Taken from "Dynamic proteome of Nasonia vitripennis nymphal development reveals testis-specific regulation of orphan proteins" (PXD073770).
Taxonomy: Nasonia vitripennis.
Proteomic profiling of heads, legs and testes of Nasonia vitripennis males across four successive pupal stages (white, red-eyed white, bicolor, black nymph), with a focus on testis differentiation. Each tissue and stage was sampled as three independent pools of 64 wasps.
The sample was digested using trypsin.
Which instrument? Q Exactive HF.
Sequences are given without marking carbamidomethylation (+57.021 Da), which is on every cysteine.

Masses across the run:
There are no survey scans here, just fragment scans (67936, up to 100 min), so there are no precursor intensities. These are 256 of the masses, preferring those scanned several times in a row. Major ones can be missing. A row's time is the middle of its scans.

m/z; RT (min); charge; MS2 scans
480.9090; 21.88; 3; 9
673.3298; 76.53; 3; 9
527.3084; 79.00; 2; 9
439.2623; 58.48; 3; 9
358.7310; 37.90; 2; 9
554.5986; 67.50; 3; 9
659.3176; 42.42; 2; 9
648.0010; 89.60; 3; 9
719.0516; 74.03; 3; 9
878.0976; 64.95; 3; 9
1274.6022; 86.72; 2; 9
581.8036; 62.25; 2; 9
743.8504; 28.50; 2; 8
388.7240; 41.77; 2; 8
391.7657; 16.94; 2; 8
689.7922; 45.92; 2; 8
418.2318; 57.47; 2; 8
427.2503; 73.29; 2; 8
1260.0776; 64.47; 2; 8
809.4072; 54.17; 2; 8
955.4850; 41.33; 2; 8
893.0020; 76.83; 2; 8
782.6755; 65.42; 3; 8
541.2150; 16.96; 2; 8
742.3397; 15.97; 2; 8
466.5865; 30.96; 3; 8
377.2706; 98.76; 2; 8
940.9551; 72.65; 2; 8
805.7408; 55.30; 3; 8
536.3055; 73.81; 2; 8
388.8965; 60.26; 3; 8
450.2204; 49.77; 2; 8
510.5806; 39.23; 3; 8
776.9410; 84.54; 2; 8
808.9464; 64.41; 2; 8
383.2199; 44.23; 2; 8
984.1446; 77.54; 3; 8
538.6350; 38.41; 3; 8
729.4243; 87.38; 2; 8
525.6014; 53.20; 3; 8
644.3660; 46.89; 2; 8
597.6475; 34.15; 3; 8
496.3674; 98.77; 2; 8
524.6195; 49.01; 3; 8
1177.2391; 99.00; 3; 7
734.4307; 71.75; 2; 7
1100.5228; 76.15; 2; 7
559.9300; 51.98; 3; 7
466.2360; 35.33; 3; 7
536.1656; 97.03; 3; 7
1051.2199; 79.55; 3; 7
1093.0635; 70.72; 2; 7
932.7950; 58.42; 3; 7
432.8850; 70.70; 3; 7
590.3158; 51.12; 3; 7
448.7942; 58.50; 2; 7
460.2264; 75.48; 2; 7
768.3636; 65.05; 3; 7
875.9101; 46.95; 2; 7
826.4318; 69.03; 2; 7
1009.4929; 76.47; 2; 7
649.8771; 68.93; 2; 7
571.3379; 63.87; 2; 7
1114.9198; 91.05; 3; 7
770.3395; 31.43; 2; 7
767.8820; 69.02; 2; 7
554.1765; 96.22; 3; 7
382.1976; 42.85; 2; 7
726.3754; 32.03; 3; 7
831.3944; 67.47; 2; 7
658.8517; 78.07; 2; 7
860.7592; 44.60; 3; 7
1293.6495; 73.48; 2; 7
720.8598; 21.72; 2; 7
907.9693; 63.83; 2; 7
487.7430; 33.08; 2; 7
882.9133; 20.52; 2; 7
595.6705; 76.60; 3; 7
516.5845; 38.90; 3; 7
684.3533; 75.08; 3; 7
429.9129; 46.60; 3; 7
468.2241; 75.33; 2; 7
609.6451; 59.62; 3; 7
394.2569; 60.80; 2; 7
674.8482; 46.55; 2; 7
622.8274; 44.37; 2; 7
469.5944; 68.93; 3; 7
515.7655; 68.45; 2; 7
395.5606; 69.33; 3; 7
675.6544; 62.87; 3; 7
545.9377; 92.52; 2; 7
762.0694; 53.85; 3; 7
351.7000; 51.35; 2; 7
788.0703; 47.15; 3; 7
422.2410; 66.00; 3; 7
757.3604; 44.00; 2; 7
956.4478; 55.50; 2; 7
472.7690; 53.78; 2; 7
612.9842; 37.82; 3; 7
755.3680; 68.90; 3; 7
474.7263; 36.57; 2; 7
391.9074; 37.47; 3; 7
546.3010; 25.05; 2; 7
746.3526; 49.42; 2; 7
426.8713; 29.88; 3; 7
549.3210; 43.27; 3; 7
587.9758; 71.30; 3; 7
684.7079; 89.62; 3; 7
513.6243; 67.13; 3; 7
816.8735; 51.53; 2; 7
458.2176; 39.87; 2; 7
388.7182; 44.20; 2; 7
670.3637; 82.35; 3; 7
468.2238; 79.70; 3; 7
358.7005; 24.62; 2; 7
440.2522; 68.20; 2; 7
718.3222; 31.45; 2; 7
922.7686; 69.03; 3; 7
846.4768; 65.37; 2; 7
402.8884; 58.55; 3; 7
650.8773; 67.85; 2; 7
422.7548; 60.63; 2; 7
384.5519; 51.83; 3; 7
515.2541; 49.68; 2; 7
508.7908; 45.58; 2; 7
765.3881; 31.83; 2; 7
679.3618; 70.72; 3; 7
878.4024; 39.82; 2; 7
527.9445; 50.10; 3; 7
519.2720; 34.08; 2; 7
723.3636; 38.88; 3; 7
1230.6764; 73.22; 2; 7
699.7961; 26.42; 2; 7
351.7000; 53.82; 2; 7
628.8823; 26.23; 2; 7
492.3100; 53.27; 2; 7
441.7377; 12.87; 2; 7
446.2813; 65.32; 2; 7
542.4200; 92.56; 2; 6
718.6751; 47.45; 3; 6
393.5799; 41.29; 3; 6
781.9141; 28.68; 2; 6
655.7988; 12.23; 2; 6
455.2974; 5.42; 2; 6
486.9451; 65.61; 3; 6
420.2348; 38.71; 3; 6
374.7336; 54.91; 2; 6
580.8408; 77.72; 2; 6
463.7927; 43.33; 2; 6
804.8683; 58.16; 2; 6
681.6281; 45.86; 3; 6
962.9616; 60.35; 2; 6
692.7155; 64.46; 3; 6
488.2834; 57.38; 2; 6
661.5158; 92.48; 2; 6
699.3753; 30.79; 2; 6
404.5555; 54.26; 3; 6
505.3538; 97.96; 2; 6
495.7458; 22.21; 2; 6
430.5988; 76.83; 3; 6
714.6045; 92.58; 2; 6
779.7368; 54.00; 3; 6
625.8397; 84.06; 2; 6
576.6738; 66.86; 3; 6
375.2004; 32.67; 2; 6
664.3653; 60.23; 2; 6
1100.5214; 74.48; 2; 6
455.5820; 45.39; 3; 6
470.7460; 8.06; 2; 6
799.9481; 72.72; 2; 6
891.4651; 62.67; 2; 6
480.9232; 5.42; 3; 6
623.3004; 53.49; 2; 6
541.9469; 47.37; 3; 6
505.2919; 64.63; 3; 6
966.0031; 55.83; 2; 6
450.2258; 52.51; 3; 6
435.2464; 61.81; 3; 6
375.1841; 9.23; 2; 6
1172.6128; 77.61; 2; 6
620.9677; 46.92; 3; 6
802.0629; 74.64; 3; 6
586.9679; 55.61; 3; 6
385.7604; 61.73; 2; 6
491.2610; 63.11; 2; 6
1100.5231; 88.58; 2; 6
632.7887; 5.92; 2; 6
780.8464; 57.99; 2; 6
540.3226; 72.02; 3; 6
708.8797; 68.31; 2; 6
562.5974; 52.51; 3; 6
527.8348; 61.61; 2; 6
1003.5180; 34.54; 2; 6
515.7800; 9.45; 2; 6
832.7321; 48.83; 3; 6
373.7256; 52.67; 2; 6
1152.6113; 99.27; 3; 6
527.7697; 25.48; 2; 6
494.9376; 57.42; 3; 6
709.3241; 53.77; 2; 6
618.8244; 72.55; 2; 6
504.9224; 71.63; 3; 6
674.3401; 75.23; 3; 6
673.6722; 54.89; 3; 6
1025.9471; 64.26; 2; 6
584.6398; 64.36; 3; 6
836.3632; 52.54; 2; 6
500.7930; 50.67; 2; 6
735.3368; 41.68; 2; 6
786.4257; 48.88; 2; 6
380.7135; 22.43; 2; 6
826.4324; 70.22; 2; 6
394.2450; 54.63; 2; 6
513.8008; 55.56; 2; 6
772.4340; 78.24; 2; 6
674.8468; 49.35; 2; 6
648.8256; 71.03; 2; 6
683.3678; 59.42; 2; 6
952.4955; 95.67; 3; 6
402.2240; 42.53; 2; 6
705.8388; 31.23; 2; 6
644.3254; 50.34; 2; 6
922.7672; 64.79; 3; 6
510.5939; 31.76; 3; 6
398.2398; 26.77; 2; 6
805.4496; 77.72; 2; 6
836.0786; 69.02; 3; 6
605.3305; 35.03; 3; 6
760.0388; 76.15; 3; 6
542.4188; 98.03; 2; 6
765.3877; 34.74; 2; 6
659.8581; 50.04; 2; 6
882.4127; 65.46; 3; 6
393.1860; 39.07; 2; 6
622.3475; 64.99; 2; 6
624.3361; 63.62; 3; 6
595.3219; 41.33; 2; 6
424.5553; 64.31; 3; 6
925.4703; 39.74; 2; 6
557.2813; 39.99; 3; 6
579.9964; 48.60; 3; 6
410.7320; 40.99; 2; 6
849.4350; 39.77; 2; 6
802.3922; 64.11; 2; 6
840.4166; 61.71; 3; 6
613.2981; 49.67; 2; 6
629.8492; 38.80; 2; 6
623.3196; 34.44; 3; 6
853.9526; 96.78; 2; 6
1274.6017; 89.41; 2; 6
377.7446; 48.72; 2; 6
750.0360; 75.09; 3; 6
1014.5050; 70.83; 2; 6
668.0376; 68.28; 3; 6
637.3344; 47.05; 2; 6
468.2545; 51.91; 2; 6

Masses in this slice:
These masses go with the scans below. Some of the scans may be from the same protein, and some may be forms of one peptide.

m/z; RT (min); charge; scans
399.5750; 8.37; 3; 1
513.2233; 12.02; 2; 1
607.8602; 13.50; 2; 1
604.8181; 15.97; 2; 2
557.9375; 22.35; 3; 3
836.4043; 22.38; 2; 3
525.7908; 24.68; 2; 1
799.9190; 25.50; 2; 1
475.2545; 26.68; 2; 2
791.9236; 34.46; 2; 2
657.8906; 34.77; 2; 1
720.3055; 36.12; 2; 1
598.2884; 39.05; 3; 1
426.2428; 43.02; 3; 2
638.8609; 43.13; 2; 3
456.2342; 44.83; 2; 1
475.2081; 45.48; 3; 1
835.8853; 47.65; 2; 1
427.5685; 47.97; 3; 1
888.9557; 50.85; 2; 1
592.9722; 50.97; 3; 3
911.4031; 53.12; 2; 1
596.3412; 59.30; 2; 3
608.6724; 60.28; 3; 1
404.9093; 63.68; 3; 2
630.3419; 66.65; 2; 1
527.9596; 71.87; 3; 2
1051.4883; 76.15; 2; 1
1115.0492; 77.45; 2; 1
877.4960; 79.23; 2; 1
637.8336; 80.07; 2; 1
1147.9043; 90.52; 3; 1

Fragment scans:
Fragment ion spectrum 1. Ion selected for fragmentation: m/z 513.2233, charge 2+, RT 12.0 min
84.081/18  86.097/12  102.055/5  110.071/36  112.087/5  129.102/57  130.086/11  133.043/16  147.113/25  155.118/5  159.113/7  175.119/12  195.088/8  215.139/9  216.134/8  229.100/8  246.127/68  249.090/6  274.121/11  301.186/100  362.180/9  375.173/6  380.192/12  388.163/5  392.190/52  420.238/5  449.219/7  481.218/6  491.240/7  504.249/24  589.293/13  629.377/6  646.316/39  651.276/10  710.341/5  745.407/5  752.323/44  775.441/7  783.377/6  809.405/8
Peptide matches:
* CLTCNTEK: 99%
Peak assignments:
m/z 84.081: imm. K-NH3
m/z 86.097: imm. L/I
m/z 102.055: imm. E
m/z 129.102: y1-H2O
m/z 130.086: y1-NH3
m/z 133.043: a1
m/z 147.113: y1
m/z 246.127: y4^2+
m/z 274.121: b2
m/z 375.173: b3
m/z 491.240: y4
m/z 651.276: y5
m/z 752.323: y6

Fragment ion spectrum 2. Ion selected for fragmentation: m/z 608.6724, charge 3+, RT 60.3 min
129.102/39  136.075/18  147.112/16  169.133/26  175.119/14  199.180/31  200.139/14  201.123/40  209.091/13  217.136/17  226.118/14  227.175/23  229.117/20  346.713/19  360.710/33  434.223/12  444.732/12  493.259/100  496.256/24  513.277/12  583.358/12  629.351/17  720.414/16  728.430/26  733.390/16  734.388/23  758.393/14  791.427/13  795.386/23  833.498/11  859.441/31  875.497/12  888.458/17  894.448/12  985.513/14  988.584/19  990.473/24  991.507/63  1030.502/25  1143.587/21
Peptide matches:
* NKVQIHLPVDFVTADK: 99%
Peak assignments:
m/z 129.102: y1-H2O
m/z 147.112: y1
m/z 226.118: b2-NH3
m/z 360.710: b6^2+
m/z 434.223: y4
m/z 496.256: y9^2+
m/z 583.358: b5
m/z 720.414: b6
m/z 733.390: y13-NH3^2+
m/z 791.427: y14^2+
m/z 795.386: y7
m/z 833.498: b7
m/z 894.448: y8
m/z 991.507: y9

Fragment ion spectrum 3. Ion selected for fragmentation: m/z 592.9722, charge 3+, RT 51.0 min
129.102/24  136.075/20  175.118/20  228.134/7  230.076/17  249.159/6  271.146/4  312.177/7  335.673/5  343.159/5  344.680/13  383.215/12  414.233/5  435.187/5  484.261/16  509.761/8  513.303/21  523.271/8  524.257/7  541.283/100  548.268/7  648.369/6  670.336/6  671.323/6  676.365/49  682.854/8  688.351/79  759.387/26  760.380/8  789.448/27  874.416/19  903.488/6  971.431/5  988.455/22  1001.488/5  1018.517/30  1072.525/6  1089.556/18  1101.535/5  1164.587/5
Peptide matches:
* KLGDVYINDAFGTAHR: 99%
Peak assignments:
m/z 136.075: imm. Y
m/z 175.118: y1
m/z 228.134: internal-IN
m/z 230.076: internal-ND
m/z 271.146: y5^2+
m/z 312.177: y2
m/z 335.673: y6-H2O^2+
m/z 343.159: internal-IND
m/z 344.680: y6^2+
m/z 383.215: y3
m/z 414.233: b4
m/z 435.187: internal-GDVY
m/z 484.261: y4
m/z 509.761: b9^2+
m/z 513.303: b5
m/z 523.271: y5-H2O
m/z 524.257: y5-NH3
m/z 541.283: y5
m/z 648.369: a6
m/z 670.336: y6-H2O
m/z 671.323: y6-NH3
m/z 676.365: b6
m/z 688.351: y6
m/z 759.387: y7
m/z 789.448: b7
m/z 874.416: y8
m/z 903.488: b8
m/z 971.431: y9-NH3
m/z 988.455: y9
m/z 1001.488: b9-NH3
m/z 1018.517: b9
m/z 1072.525: b10-NH3
m/z 1089.556: b10
m/z 1101.535: y10

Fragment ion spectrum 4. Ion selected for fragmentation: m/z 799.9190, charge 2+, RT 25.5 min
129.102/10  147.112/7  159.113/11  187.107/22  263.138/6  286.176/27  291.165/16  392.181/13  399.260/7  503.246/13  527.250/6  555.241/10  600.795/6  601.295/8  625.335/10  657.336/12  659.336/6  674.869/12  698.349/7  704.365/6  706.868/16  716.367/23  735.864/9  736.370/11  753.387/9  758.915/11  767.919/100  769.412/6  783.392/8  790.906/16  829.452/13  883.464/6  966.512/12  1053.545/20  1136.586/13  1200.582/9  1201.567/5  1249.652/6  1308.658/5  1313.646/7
Peptide matches:
* SVVLM(+15.99)SHLGRPDGSK: 99%
Peak assignments:
m/z 129.102: y1-H2O
m/z 147.112: y1
m/z 159.113: a2
m/z 187.107: b2
m/z 286.176: b3
m/z 291.165: y3
m/z 399.260: b4
m/z 503.246: y5
m/z 600.795: y11^2+
m/z 601.295: y11^2+ M+1
m/z 625.335: y12-CH4SO^2+
m/z 657.336: y12^2+
m/z 659.336: y6
m/z 674.869: y13-CH4SO^2+
m/z 698.349: y7-H2O
m/z 706.868: y13^2+
m/z 716.367: y7
m/z 767.919: parent-CH4SO^2+
m/z 790.906: parent-H2O^2+
m/z 829.452: y8
m/z 883.464: b8
m/z 966.512: y9
m/z 1053.545: y10
m/z 1136.586: y11-CH4SO
m/z 1200.582: y11
m/z 1308.658: b12
m/z 1313.646: y12

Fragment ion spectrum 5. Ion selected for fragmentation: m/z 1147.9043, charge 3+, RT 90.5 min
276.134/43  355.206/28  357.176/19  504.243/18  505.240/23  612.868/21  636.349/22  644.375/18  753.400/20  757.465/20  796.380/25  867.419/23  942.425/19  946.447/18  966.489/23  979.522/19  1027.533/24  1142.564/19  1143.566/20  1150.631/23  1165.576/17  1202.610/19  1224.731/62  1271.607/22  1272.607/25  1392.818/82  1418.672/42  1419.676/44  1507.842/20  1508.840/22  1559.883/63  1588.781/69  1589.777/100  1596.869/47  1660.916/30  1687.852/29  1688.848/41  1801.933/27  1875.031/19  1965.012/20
Peptide matches:
* DIQFLDDCVGPAVEAACADPAPGSIILLENLR picked at isotope +2: 60%
Peak assignments:
m/z 357.176: b3
m/z 504.243: b4
m/z 612.868: y11^2+
m/z 644.375: y5
m/z 757.465: y6
m/z 1224.731: y11
m/z 1392.818: y13
m/z 1507.842: y14
m/z 1508.840: y14 M+1

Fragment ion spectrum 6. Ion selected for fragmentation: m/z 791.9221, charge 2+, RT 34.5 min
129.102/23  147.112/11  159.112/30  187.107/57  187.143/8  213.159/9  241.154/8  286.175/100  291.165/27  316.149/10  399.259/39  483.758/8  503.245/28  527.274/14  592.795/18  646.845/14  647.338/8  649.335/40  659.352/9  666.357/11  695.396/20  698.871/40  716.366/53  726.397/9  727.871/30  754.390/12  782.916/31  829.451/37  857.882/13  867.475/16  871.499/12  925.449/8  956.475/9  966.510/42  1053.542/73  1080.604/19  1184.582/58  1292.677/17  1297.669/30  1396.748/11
Against scan 4, the neutral mass is about 15.99 Da lighter. Shared peaks include that scan's y1, y3, y5, y6, y7, y8, y9 and y10. Shifted by that mass, divided by the ion's charge: that scan's b8 to 867.475, b12 to 1292.677, y11 to 1184.582, y11^2+ to 592.795, y12 to 1297.669.
Peptide matches:
* SVVLMSHLGRPDGSK: 99%
Peak assignments:
m/z 129.102: y1-H2O
m/z 147.112: y1
m/z 159.112: a2
m/z 187.107: b2
m/z 213.159: internal-VL
m/z 286.175: b3
m/z 291.165: y3
m/z 399.259: b4
m/z 483.758: y9^2+
m/z 503.245: y5
m/z 527.274: y10^2+
m/z 592.795: y11^2+
m/z 646.845: b12^2+
m/z 649.335: y12^2+
m/z 659.352: y6
m/z 698.871: y13^2+
m/z 716.366: y7
m/z 726.397: a7
m/z 754.390: b7
m/z 782.916: parent-H2O^2+
m/z 829.451: y8
m/z 867.475: b8
m/z 966.510: y9
m/z 1053.542: y10
m/z 1080.604: b10
m/z 1184.582: y11
m/z 1292.677: b12
m/z 1297.669: y12

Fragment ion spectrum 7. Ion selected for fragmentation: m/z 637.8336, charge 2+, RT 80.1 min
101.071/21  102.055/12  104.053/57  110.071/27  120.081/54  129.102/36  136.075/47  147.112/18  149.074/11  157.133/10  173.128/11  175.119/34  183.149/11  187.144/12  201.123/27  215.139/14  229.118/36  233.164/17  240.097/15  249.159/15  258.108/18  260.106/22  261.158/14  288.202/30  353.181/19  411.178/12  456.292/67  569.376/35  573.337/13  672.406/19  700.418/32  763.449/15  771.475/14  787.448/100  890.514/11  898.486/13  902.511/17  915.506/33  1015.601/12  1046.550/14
Peptide matches:
* LDMQSMLPLAR: 99%
Peak assignments:
m/z 101.071: imm. Q
m/z 104.053: imm. M
m/z 175.119: y1
m/z 201.123: a2
m/z 229.118: b2
m/z 260.106: internal-MQ
m/z 456.292: y4
m/z 569.376: y5
m/z 700.418: y6
m/z 787.448: y7
m/z 898.486: y8-NH3
m/z 915.506: y8
m/z 1046.550: y9

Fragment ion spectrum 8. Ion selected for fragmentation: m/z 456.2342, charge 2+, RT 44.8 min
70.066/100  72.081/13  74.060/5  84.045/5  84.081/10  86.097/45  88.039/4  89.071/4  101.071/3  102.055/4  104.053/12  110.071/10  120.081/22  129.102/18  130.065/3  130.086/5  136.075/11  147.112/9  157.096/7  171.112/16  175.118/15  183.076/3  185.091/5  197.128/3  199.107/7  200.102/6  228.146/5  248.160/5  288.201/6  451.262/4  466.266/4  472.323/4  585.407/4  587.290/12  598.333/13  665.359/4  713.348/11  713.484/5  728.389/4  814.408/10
Peptide matches:
* PTDFYIR: 99%
Peak assignments:
m/z 70.066: imm. P
m/z 74.060: imm. T
m/z 86.097: imm. L/I
m/z 88.039: imm. D
m/z 120.081: imm. F
m/z 136.075: imm. Y
m/z 171.112: a2
m/z 175.118: y1
m/z 199.107: b2
m/z 288.201: y2
m/z 451.262: y3
m/z 598.333: y4
m/z 814.408: y6

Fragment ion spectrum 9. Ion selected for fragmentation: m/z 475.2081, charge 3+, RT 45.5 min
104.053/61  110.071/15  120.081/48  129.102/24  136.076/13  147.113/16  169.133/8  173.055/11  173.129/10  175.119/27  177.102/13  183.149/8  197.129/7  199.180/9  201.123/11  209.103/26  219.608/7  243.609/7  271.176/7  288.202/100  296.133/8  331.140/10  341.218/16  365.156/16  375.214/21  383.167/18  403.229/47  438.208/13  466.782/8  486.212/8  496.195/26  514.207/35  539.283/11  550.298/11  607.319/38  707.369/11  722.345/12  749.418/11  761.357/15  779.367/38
Peptide matches:
* AHSSMMGDGFDIR: 99%
Peak assignments:
m/z 104.053: imm. M
m/z 110.071: imm. H
m/z 120.081: imm. F
m/z 173.055: internal-GD
m/z 175.119: y1
m/z 209.103: b2
m/z 271.176: y2-NH3
m/z 288.202: y2
m/z 296.133: b3
m/z 365.156: b4-H2O
m/z 383.167: b4
m/z 403.229: y3
m/z 486.212: a5
m/z 496.195: b5-H2O
m/z 514.207: b5
m/z 550.298: y4
m/z 607.319: y5
m/z 722.345: y6
m/z 761.357: y7-H2O
m/z 779.367: y7

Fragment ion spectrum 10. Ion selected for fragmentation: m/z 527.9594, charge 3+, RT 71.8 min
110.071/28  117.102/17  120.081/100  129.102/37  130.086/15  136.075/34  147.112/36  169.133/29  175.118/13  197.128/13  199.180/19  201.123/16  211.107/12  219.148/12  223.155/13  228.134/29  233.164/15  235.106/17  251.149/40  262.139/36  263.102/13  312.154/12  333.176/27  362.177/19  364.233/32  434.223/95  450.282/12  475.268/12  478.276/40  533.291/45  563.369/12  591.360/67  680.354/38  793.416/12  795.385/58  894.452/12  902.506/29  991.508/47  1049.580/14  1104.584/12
Relative to scan 2, the neutral mass is about 242.14 Da lighter. Shared peaks include that scan's y1, y4, y7, y8 and y9. Moved by the same mass: scan 2's b6 to 478.276 (b4 here), b7 to 591.360 (b5 here).
Peptide matches:
* VQIHLPVDFVTADK: 99%
Peak assignments:
m/z 110.071: imm. H
m/z 120.081: imm. F
m/z 129.102: y1-H2O
m/z 130.086: y1-NH3
m/z 147.112: y1
m/z 169.133: internal-PV-CO
m/z 197.128: internal-PV
m/z 201.123: internal-VT
m/z 211.107: b2-NH3
m/z 223.155: internal-IH-CO
m/z 228.134: b2
m/z 235.106: internal-DF-CO
m/z 251.149: internal-IH
m/z 262.139: y2
m/z 263.102: internal-DF
m/z 312.154: internal-PVD
m/z 333.176: y3
m/z 364.233: internal-IHL
m/z 434.223: y4
m/z 450.282: a4
m/z 478.276: b4
m/z 533.291: y5
m/z 591.360: b5
m/z 680.354: y6
m/z 795.385: y7
m/z 894.452: y8
m/z 902.506: b8
m/z 991.508: y9
m/z 1049.580: b9
m/z 1104.584: y10

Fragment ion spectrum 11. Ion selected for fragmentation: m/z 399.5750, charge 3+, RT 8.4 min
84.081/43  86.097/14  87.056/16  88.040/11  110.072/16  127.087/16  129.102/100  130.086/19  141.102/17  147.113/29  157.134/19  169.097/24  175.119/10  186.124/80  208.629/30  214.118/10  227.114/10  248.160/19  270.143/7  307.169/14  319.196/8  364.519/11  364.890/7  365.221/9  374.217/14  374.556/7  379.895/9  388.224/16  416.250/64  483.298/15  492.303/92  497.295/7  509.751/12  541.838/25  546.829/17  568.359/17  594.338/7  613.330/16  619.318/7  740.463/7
Peptide matches:
* NVSRPVKPATK: 99%
Peak assignments:
m/z 84.081: imm. K-NH3
m/z 87.056: a1
m/z 129.102: y1-H2O
m/z 130.086: y1-NH3
m/z 141.102: internal-PA-CO
m/z 147.113: y1
m/z 169.097: internal-PA
m/z 186.124: a2
m/z 208.629: y4^2+
m/z 214.118: b2
m/z 248.160: y2
m/z 270.143: internal-PAT
m/z 319.196: y3
m/z 416.250: y4
m/z 483.298: y9-H2O^2+
m/z 492.303: y9^2+
m/z 541.838: y10^2+
m/z 740.463: y7

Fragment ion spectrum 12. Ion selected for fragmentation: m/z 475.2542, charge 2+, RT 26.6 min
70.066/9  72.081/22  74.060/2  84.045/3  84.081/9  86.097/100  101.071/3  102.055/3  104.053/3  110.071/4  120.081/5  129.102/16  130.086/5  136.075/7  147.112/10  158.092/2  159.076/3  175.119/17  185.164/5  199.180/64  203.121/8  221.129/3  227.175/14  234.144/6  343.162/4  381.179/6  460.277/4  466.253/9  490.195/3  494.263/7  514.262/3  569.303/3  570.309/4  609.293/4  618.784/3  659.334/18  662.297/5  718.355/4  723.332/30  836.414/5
Peptide matches:
* IINDLM(+15.99)SK: 99%
Peak assignments:
m/z 84.081: imm. K-NH3
m/z 86.097: imm. L/I
m/z 104.053: imm. M
m/z 129.102: y1-H2O
m/z 130.086: y1-NH3
m/z 147.112: y1
m/z 199.180: a2
m/z 227.175: b2
m/z 234.144: y2
m/z 343.162: internal-IND
m/z 381.179: y3
m/z 466.253: parent-H2O^2+
m/z 490.195: internal-NDLM(+15.99)
m/z 494.263: y4
m/z 609.293: y5
m/z 659.334: y6-CH4SO
m/z 723.332: y6
m/z 836.414: y7

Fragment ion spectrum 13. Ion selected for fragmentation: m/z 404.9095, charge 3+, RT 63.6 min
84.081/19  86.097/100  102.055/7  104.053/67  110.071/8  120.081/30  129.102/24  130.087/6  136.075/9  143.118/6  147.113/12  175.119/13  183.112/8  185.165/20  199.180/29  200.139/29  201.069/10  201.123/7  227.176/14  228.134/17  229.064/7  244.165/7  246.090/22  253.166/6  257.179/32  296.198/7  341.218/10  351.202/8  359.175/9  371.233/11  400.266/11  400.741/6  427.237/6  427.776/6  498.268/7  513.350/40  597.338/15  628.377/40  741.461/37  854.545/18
Peptide matches:
* MNLLLDIRPK: 99%
Peak assignments:
m/z 84.081: imm. K-NH3
m/z 86.097: imm. L/I
m/z 104.053: imm. M
m/z 129.102: y1-H2O
m/z 130.087: y1-NH3
m/z 147.113: y1
m/z 199.180: internal-LL-CO
m/z 200.139: internal-NL-CO
m/z 227.176: internal-LL
m/z 228.134: internal-NL
m/z 229.064: b2-NH3
m/z 244.165: y2
m/z 246.090: b2
m/z 257.179: y4^2+
m/z 341.218: internal-NLL
m/z 359.175: b3
m/z 371.233: y6^2+
m/z 400.266: y3
m/z 427.776: y7^2+
m/z 513.350: y4
m/z 628.377: y5
m/z 741.461: y6
m/z 854.545: y7

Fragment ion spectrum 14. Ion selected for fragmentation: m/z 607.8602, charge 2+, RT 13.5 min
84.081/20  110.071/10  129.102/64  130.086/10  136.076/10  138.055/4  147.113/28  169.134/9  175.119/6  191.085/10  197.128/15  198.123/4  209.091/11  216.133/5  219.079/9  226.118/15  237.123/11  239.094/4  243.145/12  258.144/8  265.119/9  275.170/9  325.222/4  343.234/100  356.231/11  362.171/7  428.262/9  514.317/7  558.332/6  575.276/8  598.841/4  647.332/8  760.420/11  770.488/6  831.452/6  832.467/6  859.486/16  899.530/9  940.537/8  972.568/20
Peptide matches:
* NKLVLKEDQK: 99%
Peak assignments:
m/z 84.081: imm. K-NH3
m/z 129.102: y1-H2O
m/z 130.086: y1-NH3
m/z 147.113: y1
m/z 226.118: b2-NH3
m/z 243.145: b2
m/z 258.144: y2-NH3
m/z 275.170: y2
m/z 356.231: b3
m/z 647.332: y5
m/z 760.420: y6
m/z 859.486: y7
m/z 940.537: b8
m/z 972.568: y8

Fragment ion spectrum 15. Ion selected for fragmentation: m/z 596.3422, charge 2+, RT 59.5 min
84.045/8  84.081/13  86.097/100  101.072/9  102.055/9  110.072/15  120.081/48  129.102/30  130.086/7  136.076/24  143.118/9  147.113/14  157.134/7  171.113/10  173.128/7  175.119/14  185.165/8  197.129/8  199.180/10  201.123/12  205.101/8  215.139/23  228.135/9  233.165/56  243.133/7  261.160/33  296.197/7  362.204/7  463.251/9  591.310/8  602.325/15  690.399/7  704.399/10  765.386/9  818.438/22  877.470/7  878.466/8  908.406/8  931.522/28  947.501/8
Peptide matches:
* LFLNLQTSQK: 99%
Peak assignments:
m/z 84.045: imm. Q-NH3
m/z 84.081: imm. K-NH3
m/z 86.097: imm. L/I
m/z 101.072: imm. Q
m/z 120.081: imm. F
m/z 129.102: y1-H2O
m/z 130.086: y1-NH3
m/z 147.113: y1
m/z 228.135: internal-LN
m/z 233.165: a2
m/z 261.160: b2
m/z 362.204: y3
m/z 463.251: y4
m/z 591.310: y5
m/z 704.399: y6
m/z 818.438: y7
m/z 931.522: y8

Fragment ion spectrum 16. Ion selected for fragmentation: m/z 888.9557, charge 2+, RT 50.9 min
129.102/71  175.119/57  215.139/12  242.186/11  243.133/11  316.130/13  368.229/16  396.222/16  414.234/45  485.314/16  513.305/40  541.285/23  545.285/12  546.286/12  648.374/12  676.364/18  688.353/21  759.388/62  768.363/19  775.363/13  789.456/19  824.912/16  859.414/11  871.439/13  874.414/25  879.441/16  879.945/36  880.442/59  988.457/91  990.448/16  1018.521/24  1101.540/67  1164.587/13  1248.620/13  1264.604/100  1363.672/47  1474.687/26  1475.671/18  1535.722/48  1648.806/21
The same neutral mass as scan 3, in a different charge state and at about the same time. Shared peaks include scan 3's b9, y1, y5, y6, y7, y8, y9 and y10.
Peptide matches:
* KLGDVYINDAFGTAHR: 99%
Peak assignments:
m/z 175.119: y1
m/z 242.186: b2
m/z 396.222: b4-H2O
m/z 414.234: b4
m/z 513.305: b5
m/z 541.285: y5
m/z 545.285: b10^2+
m/z 648.374: a6
m/z 676.364: b6
m/z 688.353: y6
m/z 759.388: y7
m/z 768.363: y14^2+
m/z 789.456: b7
m/z 824.912: y15^2+
m/z 874.414: y8
m/z 879.945: parent-H2O^2+
m/z 880.442: parent-NH3^2+
m/z 988.457: y9
m/z 1018.521: b9
m/z 1101.540: y10
m/z 1264.604: y11
m/z 1363.672: y12
m/z 1535.722: y14
m/z 1648.806: y15

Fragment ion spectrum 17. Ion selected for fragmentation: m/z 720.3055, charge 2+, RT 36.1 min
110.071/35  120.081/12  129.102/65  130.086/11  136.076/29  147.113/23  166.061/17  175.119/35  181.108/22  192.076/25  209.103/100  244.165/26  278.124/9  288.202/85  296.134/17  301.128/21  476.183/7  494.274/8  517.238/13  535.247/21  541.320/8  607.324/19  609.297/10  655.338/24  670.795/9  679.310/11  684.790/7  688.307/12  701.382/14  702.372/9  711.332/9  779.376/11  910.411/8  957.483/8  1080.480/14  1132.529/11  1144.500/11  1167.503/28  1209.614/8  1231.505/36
Relative to scan 9, this peptide measures about 15.99 Da heavier. Recurring here: that scan's b2, b3, y1, y2, y5 and y7.
Peptide matches:
* AHSSM(+15.99)MGDGFDIR: 95%
Peak assignments:
m/z 110.071: imm. H
m/z 120.081: imm. F
m/z 175.119: y1
m/z 181.108: a2
m/z 209.103: b2
m/z 278.124: b3-H2O
m/z 288.202: y2
m/z 296.134: b3
m/z 607.324: y5
m/z 684.790: y12^2+
m/z 688.307: parent-CH4SO^2+
m/z 779.376: y7
m/z 910.411: y8
m/z 1080.480: y10-CH4SO
m/z 1167.503: y11-CH4SO
m/z 1231.505: y11

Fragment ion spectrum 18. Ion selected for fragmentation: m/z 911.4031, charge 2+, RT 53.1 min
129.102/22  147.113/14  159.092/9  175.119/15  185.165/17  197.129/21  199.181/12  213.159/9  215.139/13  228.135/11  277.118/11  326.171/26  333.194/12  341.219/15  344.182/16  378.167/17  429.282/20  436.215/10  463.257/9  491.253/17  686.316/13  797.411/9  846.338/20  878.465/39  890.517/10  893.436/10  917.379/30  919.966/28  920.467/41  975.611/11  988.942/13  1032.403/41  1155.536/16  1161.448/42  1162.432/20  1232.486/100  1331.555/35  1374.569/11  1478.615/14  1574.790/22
Peptide matches:
* LTEFVAEDACSYSSSR: 99%
Peak assignments:
m/z 175.119: y1
m/z 197.129: b2-H2O
m/z 215.139: b2
m/z 277.118: internal-EF
m/z 326.171: b3-H2O
m/z 344.182: b3
m/z 378.167: internal-TEF
m/z 436.215: y4
m/z 463.257: a4
m/z 491.253: b4
m/z 686.316: y6
m/z 846.338: y7
m/z 917.379: y8
m/z 1032.403: y9
m/z 1161.448: y10
m/z 1232.486: y11
m/z 1331.555: y12
m/z 1478.615: y13

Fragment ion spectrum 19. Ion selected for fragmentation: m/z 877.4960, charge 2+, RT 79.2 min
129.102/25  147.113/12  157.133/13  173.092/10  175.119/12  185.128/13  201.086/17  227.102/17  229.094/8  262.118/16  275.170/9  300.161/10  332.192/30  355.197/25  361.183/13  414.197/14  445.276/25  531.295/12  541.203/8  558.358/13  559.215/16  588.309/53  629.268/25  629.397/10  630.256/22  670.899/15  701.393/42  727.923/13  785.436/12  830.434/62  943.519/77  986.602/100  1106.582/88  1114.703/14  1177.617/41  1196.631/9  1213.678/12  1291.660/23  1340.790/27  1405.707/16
Peptide matches:
* ALDNPEKPFLAILGGAK: 99%
Peak assignments:
m/z 129.102: y1-H2O
m/z 147.113: y1
m/z 157.133: a2
m/z 185.128: b2
m/z 275.170: y3
m/z 332.192: y4
m/z 355.197: internal-PEK
m/z 414.197: b4
m/z 445.276: y5
m/z 558.358: y6
m/z 629.397: y7
m/z 670.899: y13^2+
m/z 727.923: y14^2+
m/z 785.436: y15^2+
m/z 986.602: y10
m/z 1114.703: y11
m/z 1196.631: b11
m/z 1340.790: y13
Likely also present: EAFNNAYLELGGLGER [z=2] - y1 175.119, b2 201.086, y3 361.183, y6 588.309, y7 701.393, y8 830.434, y9 943.519, y10 1106.582, y11 1177.617, y12 1291.660, y13 1405.707

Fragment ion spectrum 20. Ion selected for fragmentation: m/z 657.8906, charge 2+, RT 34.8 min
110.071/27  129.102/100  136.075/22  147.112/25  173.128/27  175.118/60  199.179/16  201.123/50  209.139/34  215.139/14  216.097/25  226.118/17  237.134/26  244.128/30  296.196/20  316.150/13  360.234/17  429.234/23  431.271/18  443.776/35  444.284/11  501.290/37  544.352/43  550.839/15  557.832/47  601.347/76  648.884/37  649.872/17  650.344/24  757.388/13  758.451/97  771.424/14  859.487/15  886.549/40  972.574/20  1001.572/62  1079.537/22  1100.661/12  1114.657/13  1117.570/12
Peptide matches:
* LSIDKVDLAGKR: 99%
Peak assignments:
m/z 173.128: a2
m/z 175.118: y1
m/z 201.123: b2
m/z 244.128: internal-DK
m/z 296.196: b3-H2O
m/z 316.150: internal-SID
m/z 360.234: y3
m/z 429.234: b4
m/z 431.271: y4
m/z 443.776: y8^2+
m/z 501.290: y9^2+
m/z 544.352: y5
m/z 557.832: y10^2+
m/z 601.347: y11^2+
m/z 648.884: parent-H2O^2+
m/z 758.451: y7
m/z 771.424: b7
m/z 886.549: y8
m/z 1001.572: y9
m/z 1114.657: y10

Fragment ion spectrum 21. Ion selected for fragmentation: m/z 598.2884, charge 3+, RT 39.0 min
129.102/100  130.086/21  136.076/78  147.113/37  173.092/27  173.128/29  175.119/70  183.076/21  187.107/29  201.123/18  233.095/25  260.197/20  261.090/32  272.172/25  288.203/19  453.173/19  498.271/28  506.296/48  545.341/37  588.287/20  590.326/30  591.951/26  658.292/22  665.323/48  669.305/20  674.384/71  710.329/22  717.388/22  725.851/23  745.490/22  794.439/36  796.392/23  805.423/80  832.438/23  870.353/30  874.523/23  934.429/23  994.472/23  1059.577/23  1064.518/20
Peptide matches:
* EAYVHQCVMEELKR picked at isotope +1: 99%
Peak assignments:
m/z 136.076: imm. Y
m/z 173.092: a2
m/z 175.119: y1
m/z 183.076: b2-H2O
m/z 233.095: internal-ME-CO
m/z 261.090: internal-ME
m/z 545.341: y4
m/z 588.287: y9-NH3^2+
m/z 591.951: parent-H2O^3+
m/z 665.323: y10^2+
m/z 674.384: y5
m/z 710.329: b6-H2O
m/z 796.392: y12^2+
m/z 805.423: y6
m/z 870.353: b7-H2O
m/z 1064.518: y8

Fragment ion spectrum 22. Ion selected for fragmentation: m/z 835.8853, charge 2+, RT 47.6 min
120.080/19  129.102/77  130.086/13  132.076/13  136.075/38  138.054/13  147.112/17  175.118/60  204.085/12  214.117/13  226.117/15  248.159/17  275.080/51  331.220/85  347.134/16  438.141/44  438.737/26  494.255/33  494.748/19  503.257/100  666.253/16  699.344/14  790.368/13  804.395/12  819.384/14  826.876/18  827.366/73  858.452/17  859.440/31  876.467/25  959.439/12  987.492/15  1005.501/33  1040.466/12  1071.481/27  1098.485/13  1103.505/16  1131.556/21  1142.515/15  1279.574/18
Peptide matches:
* NCYIDEPSFVDRR: 99%
Peak assignments:
m/z 120.080: imm. F
m/z 136.075: imm. Y
m/z 175.118: y1
m/z 275.080: b2
m/z 331.220: y2
m/z 438.141: b3
m/z 438.737: y7^2+
m/z 494.255: y8-H2O^2+
m/z 494.748: y8-NH3^2+
m/z 503.257: y8^2+
m/z 666.253: b5
m/z 826.876: parent-H2O^2+
m/z 827.366: parent-NH3^2+
m/z 858.452: y7-H2O
m/z 859.440: y7-NH3
m/z 876.467: y7
m/z 987.492: y8-H2O
m/z 1005.501: y8
m/z 1103.505: y9-NH3

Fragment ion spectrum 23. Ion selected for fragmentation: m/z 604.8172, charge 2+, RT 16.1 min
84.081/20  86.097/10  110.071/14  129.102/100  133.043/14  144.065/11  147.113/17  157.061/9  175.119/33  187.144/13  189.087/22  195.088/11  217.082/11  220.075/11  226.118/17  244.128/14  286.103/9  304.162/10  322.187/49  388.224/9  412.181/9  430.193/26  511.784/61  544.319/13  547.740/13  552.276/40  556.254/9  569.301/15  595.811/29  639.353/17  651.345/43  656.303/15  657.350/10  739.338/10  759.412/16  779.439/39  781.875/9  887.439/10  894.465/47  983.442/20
Peptide matches:
* ADKDKVTEFR: 99%
Peak assignments:
m/z 84.081: imm. K-NH3
m/z 175.119: y1
m/z 244.128: internal-DK
m/z 322.187: y2
m/z 412.181: b4-H2O
m/z 430.193: b4
m/z 511.784: y8^2+
m/z 552.276: y4
m/z 569.301: y9^2+
m/z 595.811: parent-H2O^2+
m/z 651.345: y5
m/z 657.350: b6
m/z 779.439: y6
m/z 887.439: b8
m/z 894.465: y7

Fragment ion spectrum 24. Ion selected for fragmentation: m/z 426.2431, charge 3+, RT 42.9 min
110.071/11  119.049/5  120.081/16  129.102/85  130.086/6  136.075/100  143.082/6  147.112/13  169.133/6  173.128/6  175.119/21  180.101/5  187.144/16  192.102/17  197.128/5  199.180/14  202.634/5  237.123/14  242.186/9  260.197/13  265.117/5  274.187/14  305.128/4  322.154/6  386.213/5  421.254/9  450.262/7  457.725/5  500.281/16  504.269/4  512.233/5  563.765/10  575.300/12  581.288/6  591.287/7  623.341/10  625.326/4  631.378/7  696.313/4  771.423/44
Peptide matches:
* YTLKPVADELK: 99%
Peak assignments:
m/z 129.102: y1-H2O
m/z 130.086: y1-NH3
m/z 136.075: imm. Y
m/z 147.112: y1
m/z 169.133: internal-PV-CO
m/z 197.128: internal-PV
m/z 237.123: a2
m/z 242.186: y2-H2O
m/z 260.197: y2
m/z 265.117: b2
m/z 386.213: y7^2+
m/z 450.262: y8^2+
m/z 504.269: y4
m/z 512.233: internal-PVADE
m/z 575.300: y5
m/z 771.423: y7

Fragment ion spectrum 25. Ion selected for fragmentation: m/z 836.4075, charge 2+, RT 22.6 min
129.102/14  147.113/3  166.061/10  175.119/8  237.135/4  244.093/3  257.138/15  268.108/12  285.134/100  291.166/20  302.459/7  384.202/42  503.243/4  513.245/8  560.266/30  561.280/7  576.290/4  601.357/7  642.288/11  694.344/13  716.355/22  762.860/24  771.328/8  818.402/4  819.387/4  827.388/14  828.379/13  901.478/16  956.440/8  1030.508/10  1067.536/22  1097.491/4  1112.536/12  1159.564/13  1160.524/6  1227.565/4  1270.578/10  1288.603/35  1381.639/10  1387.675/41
Peptide matches:
* FHVEEEGKGVGPDGSK: 90%
Peak assignments:
m/z 129.102: y1-H2O
m/z 147.113: y1
m/z 237.135: internal-HV
m/z 257.138: a2
m/z 285.134: b2
m/z 291.166: y3
m/z 384.202: b3
m/z 503.243: y5
m/z 513.245: b4
m/z 560.266: y6
m/z 642.288: b5
m/z 694.344: y14^2+
m/z 716.355: y8
m/z 762.860: y15^2+
m/z 771.328: b6
m/z 827.388: parent-H2O^2+
m/z 901.478: y10
m/z 956.440: b8
m/z 1030.508: y11
m/z 1112.536: b10
m/z 1159.564: y12
m/z 1270.578: y13-H2O
m/z 1288.603: y13
m/z 1381.639: b13
m/z 1387.675: y14

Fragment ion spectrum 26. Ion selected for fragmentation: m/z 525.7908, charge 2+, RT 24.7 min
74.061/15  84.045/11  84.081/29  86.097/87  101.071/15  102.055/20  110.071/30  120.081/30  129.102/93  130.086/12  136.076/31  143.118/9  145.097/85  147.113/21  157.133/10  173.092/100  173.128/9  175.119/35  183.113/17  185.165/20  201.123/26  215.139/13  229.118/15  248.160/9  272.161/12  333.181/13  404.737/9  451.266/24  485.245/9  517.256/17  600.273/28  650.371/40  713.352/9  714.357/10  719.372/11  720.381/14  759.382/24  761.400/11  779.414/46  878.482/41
Peptide matches:
* TAVETTSLTK: 90%
Peak assignments:
m/z 74.061: a1
m/z 84.045: imm. E-H2O
m/z 84.081: imm. K-NH3
m/z 86.097: imm. L/I
m/z 102.055: imm. E
m/z 129.102: y1-H2O
m/z 130.086: y1-NH3
m/z 145.097: a2
m/z 147.113: y1
m/z 173.092: b2
m/z 173.128: internal-SL-CO
m/z 183.113: internal-SL-H2O
m/z 201.123: internal-SL
m/z 215.139: internal-LT
m/z 229.118: internal-VE
m/z 248.160: y2
m/z 272.161: b3
m/z 650.371: y6
m/z 761.400: y7-H2O
m/z 779.414: y7
m/z 878.482: y8
Likely also present: NRVDDLYR [z=2] - y1 175.119, y3 451.266, b4 485.245, b5 600.273, b6 713.352

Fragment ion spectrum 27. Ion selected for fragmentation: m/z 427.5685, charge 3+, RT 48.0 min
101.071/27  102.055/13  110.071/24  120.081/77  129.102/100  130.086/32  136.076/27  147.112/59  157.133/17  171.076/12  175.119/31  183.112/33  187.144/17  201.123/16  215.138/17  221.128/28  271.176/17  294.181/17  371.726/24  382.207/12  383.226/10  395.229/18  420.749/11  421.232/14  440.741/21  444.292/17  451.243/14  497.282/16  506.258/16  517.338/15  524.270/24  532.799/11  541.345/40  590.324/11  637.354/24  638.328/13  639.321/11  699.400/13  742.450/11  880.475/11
Peptide matches:
* QSALDKIETFK picked at isotope +1: 99%
Peak assignments:
m/z 101.071: a1
m/z 102.055: imm. E
m/z 120.081: imm. F
m/z 129.102: y1-H2O
m/z 130.086: y1-NH3
m/z 147.112: y1
m/z 294.181: y2
m/z 382.207: b4-H2O
m/z 383.226: y6^2+
m/z 395.229: y3
m/z 421.232: parent-H2O^3+
m/z 440.741: y7^2+
m/z 497.282: y8^2+
m/z 506.258: y4-H2O
m/z 524.270: y4
m/z 532.799: y9^2+
m/z 637.354: y5
m/z 880.475: y7

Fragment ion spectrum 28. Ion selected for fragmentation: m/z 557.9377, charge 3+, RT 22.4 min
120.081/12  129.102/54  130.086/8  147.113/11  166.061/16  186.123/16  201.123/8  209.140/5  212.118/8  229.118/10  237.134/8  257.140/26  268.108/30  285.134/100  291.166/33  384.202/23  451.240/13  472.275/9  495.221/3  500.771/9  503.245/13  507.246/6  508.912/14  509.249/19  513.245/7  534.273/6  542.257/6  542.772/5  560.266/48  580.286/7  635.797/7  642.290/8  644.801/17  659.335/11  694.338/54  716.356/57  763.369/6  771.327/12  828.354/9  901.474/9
The same neutral mass as scan 25, at another charge and at about the same time. Shared peaks include scan 25's b6, y1, y3, y5, y6, y8, y10 and y14^2+.
Peptide matches:
* FHVEEEGKGVGPDGSK: 99%
Peak assignments:
m/z 120.081: imm. F
m/z 129.102: y1-H2O
m/z 130.086: y1-NH3
m/z 147.113: y1
m/z 186.123: internal-GK
m/z 201.123: internal-VE-CO
m/z 209.140: internal-HV-CO
m/z 229.118: internal-VE
m/z 237.134: internal-HV
m/z 257.140: a2
m/z 285.134: b2
m/z 291.166: y3
m/z 384.202: b3
m/z 451.240: y10^2+
m/z 495.221: internal-HVEE
m/z 503.245: y5
m/z 508.912: y15^3+
m/z 509.249: y15^3+ M+1
m/z 513.245: b4
m/z 542.257: y6-H2O
m/z 560.266: y6
m/z 580.286: y12^2+
m/z 635.797: y13-H2O^2+
m/z 642.290: b5
m/z 644.801: y13^2+
m/z 659.335: y7
m/z 694.338: y14^2+
m/z 716.356: y8
m/z 771.327: b6
m/z 828.354: b7
m/z 901.474: y10

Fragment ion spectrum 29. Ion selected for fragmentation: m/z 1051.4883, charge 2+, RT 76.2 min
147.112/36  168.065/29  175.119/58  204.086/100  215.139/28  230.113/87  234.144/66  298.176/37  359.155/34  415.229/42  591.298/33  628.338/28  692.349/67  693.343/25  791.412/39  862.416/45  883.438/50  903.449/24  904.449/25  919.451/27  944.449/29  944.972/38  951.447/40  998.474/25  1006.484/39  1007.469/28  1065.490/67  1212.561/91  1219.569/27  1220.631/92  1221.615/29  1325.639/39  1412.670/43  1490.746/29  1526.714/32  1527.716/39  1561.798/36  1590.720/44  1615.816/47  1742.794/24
Peptide matches:
* TQENTNSLFNCVTDEISK picked at isotope +2: 90%
* TQEN(+0.98)TNSLFNCVTDEISK picked at isotope +1: 5%
Either deamidation, or the instrument picked a heavier isotope.
Peak assignments for the leading candidate:
m/z 147.112: y1
m/z 230.113: b2
m/z 234.144: y2
m/z 359.155: b3
m/z 591.298: y5
m/z 692.349: y6
m/z 791.412: y7
m/z 951.447: y8
m/z 1065.490: y9
m/z 1212.561: y10
m/z 1325.639: y11
m/z 1412.670: y12
m/z 1526.714: y13
m/z 1527.716: y13 M+1

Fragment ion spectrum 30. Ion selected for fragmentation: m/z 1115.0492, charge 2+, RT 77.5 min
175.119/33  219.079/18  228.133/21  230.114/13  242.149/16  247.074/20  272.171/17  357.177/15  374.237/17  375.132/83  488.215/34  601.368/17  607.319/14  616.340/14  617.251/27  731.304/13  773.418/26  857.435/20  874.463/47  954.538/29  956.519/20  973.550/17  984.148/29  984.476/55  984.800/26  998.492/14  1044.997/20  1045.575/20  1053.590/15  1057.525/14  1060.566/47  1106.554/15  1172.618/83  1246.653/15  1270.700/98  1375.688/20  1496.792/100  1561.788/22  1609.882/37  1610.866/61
Peptide matches:
* DMQLENPEPISVTGDNINIK picked at isotope +2: 98%
Peak assignments:
m/z 219.079: a2
m/z 228.133: internal-NI
m/z 242.149: internal-QL
m/z 247.074: b2
m/z 357.177: internal-LEN
m/z 374.237: y3
m/z 375.132: b3
m/z 488.215: b4
m/z 601.368: y5
m/z 617.251: b5
m/z 731.304: b6
m/z 773.418: y7
m/z 857.435: y8-NH3
m/z 874.463: y8
m/z 956.519: y9-NH3
m/z 1060.566: y10
m/z 1270.700: y12
m/z 1496.792: y14

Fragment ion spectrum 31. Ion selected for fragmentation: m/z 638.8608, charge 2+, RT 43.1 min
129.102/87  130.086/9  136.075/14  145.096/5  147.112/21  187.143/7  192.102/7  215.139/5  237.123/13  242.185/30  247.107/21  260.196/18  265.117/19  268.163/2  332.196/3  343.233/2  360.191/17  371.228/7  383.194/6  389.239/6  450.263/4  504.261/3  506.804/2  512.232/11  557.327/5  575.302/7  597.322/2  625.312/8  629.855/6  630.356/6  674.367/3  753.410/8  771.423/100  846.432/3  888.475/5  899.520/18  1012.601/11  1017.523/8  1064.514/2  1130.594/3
The same neutral mass as scan 24, in a different charge state and at about the same time. Recurring here: scan 24's b2, y1, y2, y4, y5, y7 and y8^2+.
Peptide matches:
* YTLKPVADELK: 99%
Peak assignments:
m/z 129.102: y1-H2O
m/z 130.086: y1-NH3
m/z 136.075: imm. Y
m/z 147.112: y1
m/z 187.143: internal-TL-CO
m/z 215.139: internal-TL
m/z 237.123: a2
m/z 242.185: y2-H2O
m/z 247.107: b2-H2O
m/z 260.196: y2
m/z 265.117: b2
m/z 268.163: internal-PVA
m/z 343.233: internal-TLK
m/z 360.191: b3-H2O
m/z 371.228: y3-H2O
m/z 383.194: internal-PVAD
m/z 389.239: y3
m/z 450.263: y8^2+
m/z 504.261: y4
m/z 506.804: y9^2+
m/z 512.232: internal-PVADE
m/z 557.327: y10^2+
m/z 575.302: y5
m/z 629.855: parent-H2O^2+
m/z 630.356: parent-H2O^2+ M+1
m/z 674.367: y6
m/z 753.410: y7-H2O
m/z 771.423: y7
m/z 888.475: b8
m/z 899.520: y8
m/z 1012.601: y9
m/z 1017.523: b9

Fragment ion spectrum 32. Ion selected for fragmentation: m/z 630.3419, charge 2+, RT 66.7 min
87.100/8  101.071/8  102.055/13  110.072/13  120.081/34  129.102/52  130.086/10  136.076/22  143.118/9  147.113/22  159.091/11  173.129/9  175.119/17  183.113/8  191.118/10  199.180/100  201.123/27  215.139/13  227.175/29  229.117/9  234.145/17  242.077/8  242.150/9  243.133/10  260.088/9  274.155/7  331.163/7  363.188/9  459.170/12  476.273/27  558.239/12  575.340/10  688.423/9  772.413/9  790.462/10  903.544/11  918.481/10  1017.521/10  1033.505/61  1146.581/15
Peptide matches:
* LLDDDLVLESK: 99%
Peak assignments:
m/z 102.055: imm. E
m/z 129.102: y1-H2O
m/z 130.086: y1-NH3
m/z 147.113: y1
m/z 199.180: a2
m/z 201.123: internal-LD-CO
m/z 215.139: internal-LE-CO
m/z 227.175: b2
m/z 229.117: internal-LD
m/z 234.145: y2
m/z 243.133: internal-LE
m/z 363.188: y3
m/z 459.170: internal-LDDD
m/z 476.273: y4
m/z 575.340: y5
m/z 688.423: y6
m/z 918.481: y8
m/z 1033.505: y9
m/z 1146.581: y10

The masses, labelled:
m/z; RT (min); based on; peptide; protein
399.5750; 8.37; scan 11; NVSRPVKPATK; Ubiquitin carboxyl-terminal hydrolase 47 (A0A7M7QBM2)
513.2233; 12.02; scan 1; CLTCNTEK; Ubiquitin carboxyl-terminal hydrolase 47 (A0A7M7QBM2)
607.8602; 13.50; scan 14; NKLVLKEDQK; Ubiquitin carboxyl-terminal hydrolase 47 (A0A7M7QBM2)
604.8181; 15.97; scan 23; ADKDKVTEFR; Phosphoglycerate kinase (A0A7M7LML8)
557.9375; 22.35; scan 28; FHVEEEGKGVGPDGSK; Phosphoglycerate kinase (A0A7M7LML8)
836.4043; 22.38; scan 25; FHVEEEGKGVGPDGSK; Phosphoglycerate kinase (A0A7M7LML8)
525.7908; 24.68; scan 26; TAVETTSLTK; Ubiquitin carboxyl-terminal hydrolase 47 (A0A7M7QBM2)
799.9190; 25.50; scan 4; SVVLM(+15.99)SHLGRPDGSK; Phosphoglycerate kinase (A0A7M7LML8)
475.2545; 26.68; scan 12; IINDLM(+15.99)SK; Phosphoglycerate kinase (A0A7M7LML8)
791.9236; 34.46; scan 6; SVVLMSHLGRPDGSK; Phosphoglycerate kinase (A0A7M7LML8)
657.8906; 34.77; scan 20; LSIDKVDLAGKR; Phosphoglycerate kinase (A0A7M7LML8)
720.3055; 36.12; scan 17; AHSSM(+15.99)MGDGFDIR; Phosphoglycerate kinase (A0A7M7LML8)
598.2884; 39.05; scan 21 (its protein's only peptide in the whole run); EAYVHQCVMEELKR picked at isotope +1; Mago nashi (A0A7M7GHZ9) (rests on one peptide)
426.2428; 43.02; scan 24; YTLKPVADELK; Phosphoglycerate kinase (A0A7M7LML8)
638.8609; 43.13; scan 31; YTLKPVADELK; Phosphoglycerate kinase (A0A7M7LML8)
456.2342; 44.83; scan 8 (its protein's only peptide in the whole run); PTDFYIR; Mago nashi (A0A7M7GHZ9) (rests on one peptide)
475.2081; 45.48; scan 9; AHSSMMGDGFDIR; Phosphoglycerate kinase (A0A7M7LML8)
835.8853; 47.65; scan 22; NCYIDEPSFVDRR; Ubiquitin carboxyl-terminal hydrolase 47 (A0A7M7QBM2)
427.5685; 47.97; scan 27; QSALDKIETFK picked at isotope +1; Ubiquitin carboxyl-terminal hydrolase 47 (A0A7M7QBM2)
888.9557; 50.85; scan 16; KLGDVYINDAFGTAHR; Phosphoglycerate kinase (A0A7M7LML8)
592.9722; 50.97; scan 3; KLGDVYINDAFGTAHR; Phosphoglycerate kinase (A0A7M7LML8)
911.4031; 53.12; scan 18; LTEFVAEDACSYSSSR; Ubiquitin carboxyl-terminal hydrolase 47 (A0A7M7QBM2)
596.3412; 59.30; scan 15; LFLNLQTSQK; Ubiquitin carboxyl-terminal hydrolase 47 (A0A7M7QBM2)
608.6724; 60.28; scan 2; NKVQIHLPVDFVTADK; Phosphoglycerate kinase (A0A7M7LML8)
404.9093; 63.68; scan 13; MNLLLDIRPK; Ubiquitin carboxyl-terminal hydrolase 47 (A0A7M7QBM2)
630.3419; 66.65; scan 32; LLDDDLVLESK; Ubiquitin carboxyl-terminal hydrolase 47 (A0A7M7QBM2)
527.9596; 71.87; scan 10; VQIHLPVDFVTADK; Phosphoglycerate kinase (A0A7M7LML8)
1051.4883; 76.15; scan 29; TQENTNSLFNCVTDEISK picked at isotope +2; Ubiquitin carboxyl-terminal hydrolase 47 (A0A7M7QBM2)
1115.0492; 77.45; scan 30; DMQLENPEPISVTGDNINIK picked at isotope +2; Ubiquitin carboxyl-terminal hydrolase 47 (A0A7M7QBM2)
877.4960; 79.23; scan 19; ALDNPEKPFLAILGGAK; Phosphoglycerate kinase (A0A7M7LML8)
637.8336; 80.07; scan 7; LDMQSMLPLAR; Ubiquitin carboxyl-terminal hydrolase 47 (A0A7M7QBM2)
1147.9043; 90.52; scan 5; DIQFLDDCVGPAVEAACADPAPGSIILLENLR picked at isotope +2 (uncertain); Phosphoglycerate kinase (A0A7M7LML8), if the peptide is right

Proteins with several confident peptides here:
- Scans 1, 7, 11, 13, 14, 15, 18, 22, 26, 27, 29, 30 and 32: 13 peptides of Ubiquitin carboxyl-terminal hydrolase 47 (A0A7M7QBM2). These scans cover residues 115-125, 209-228, 281-288, 595-607, 690-699, 770-780, 849-866, 1014-1039, 1060-1070, 1151-1170 and 1196-1206 of its 1277 residues.
- Scans 2, 3, 4, 6, 9, 10, 12, 16, 17, 19, 20, 23, 24, 25, 28 and 31: 11 peptides of Phosphoglycerate kinase (A0A7M7LML8). These scans cover residues 59-70, 109-123, 127-137, 175-190, 193-202, 207-235, 251-267, 316-323 and 327-342 of its 468 residues. Scan 5 may belong here too.
- Scans 8 and 21: 2 peptides of Mago nashi (100120567, A0A7M7GHZ9). These scans cover residues 2-8 and 49-62 of its 146 residues.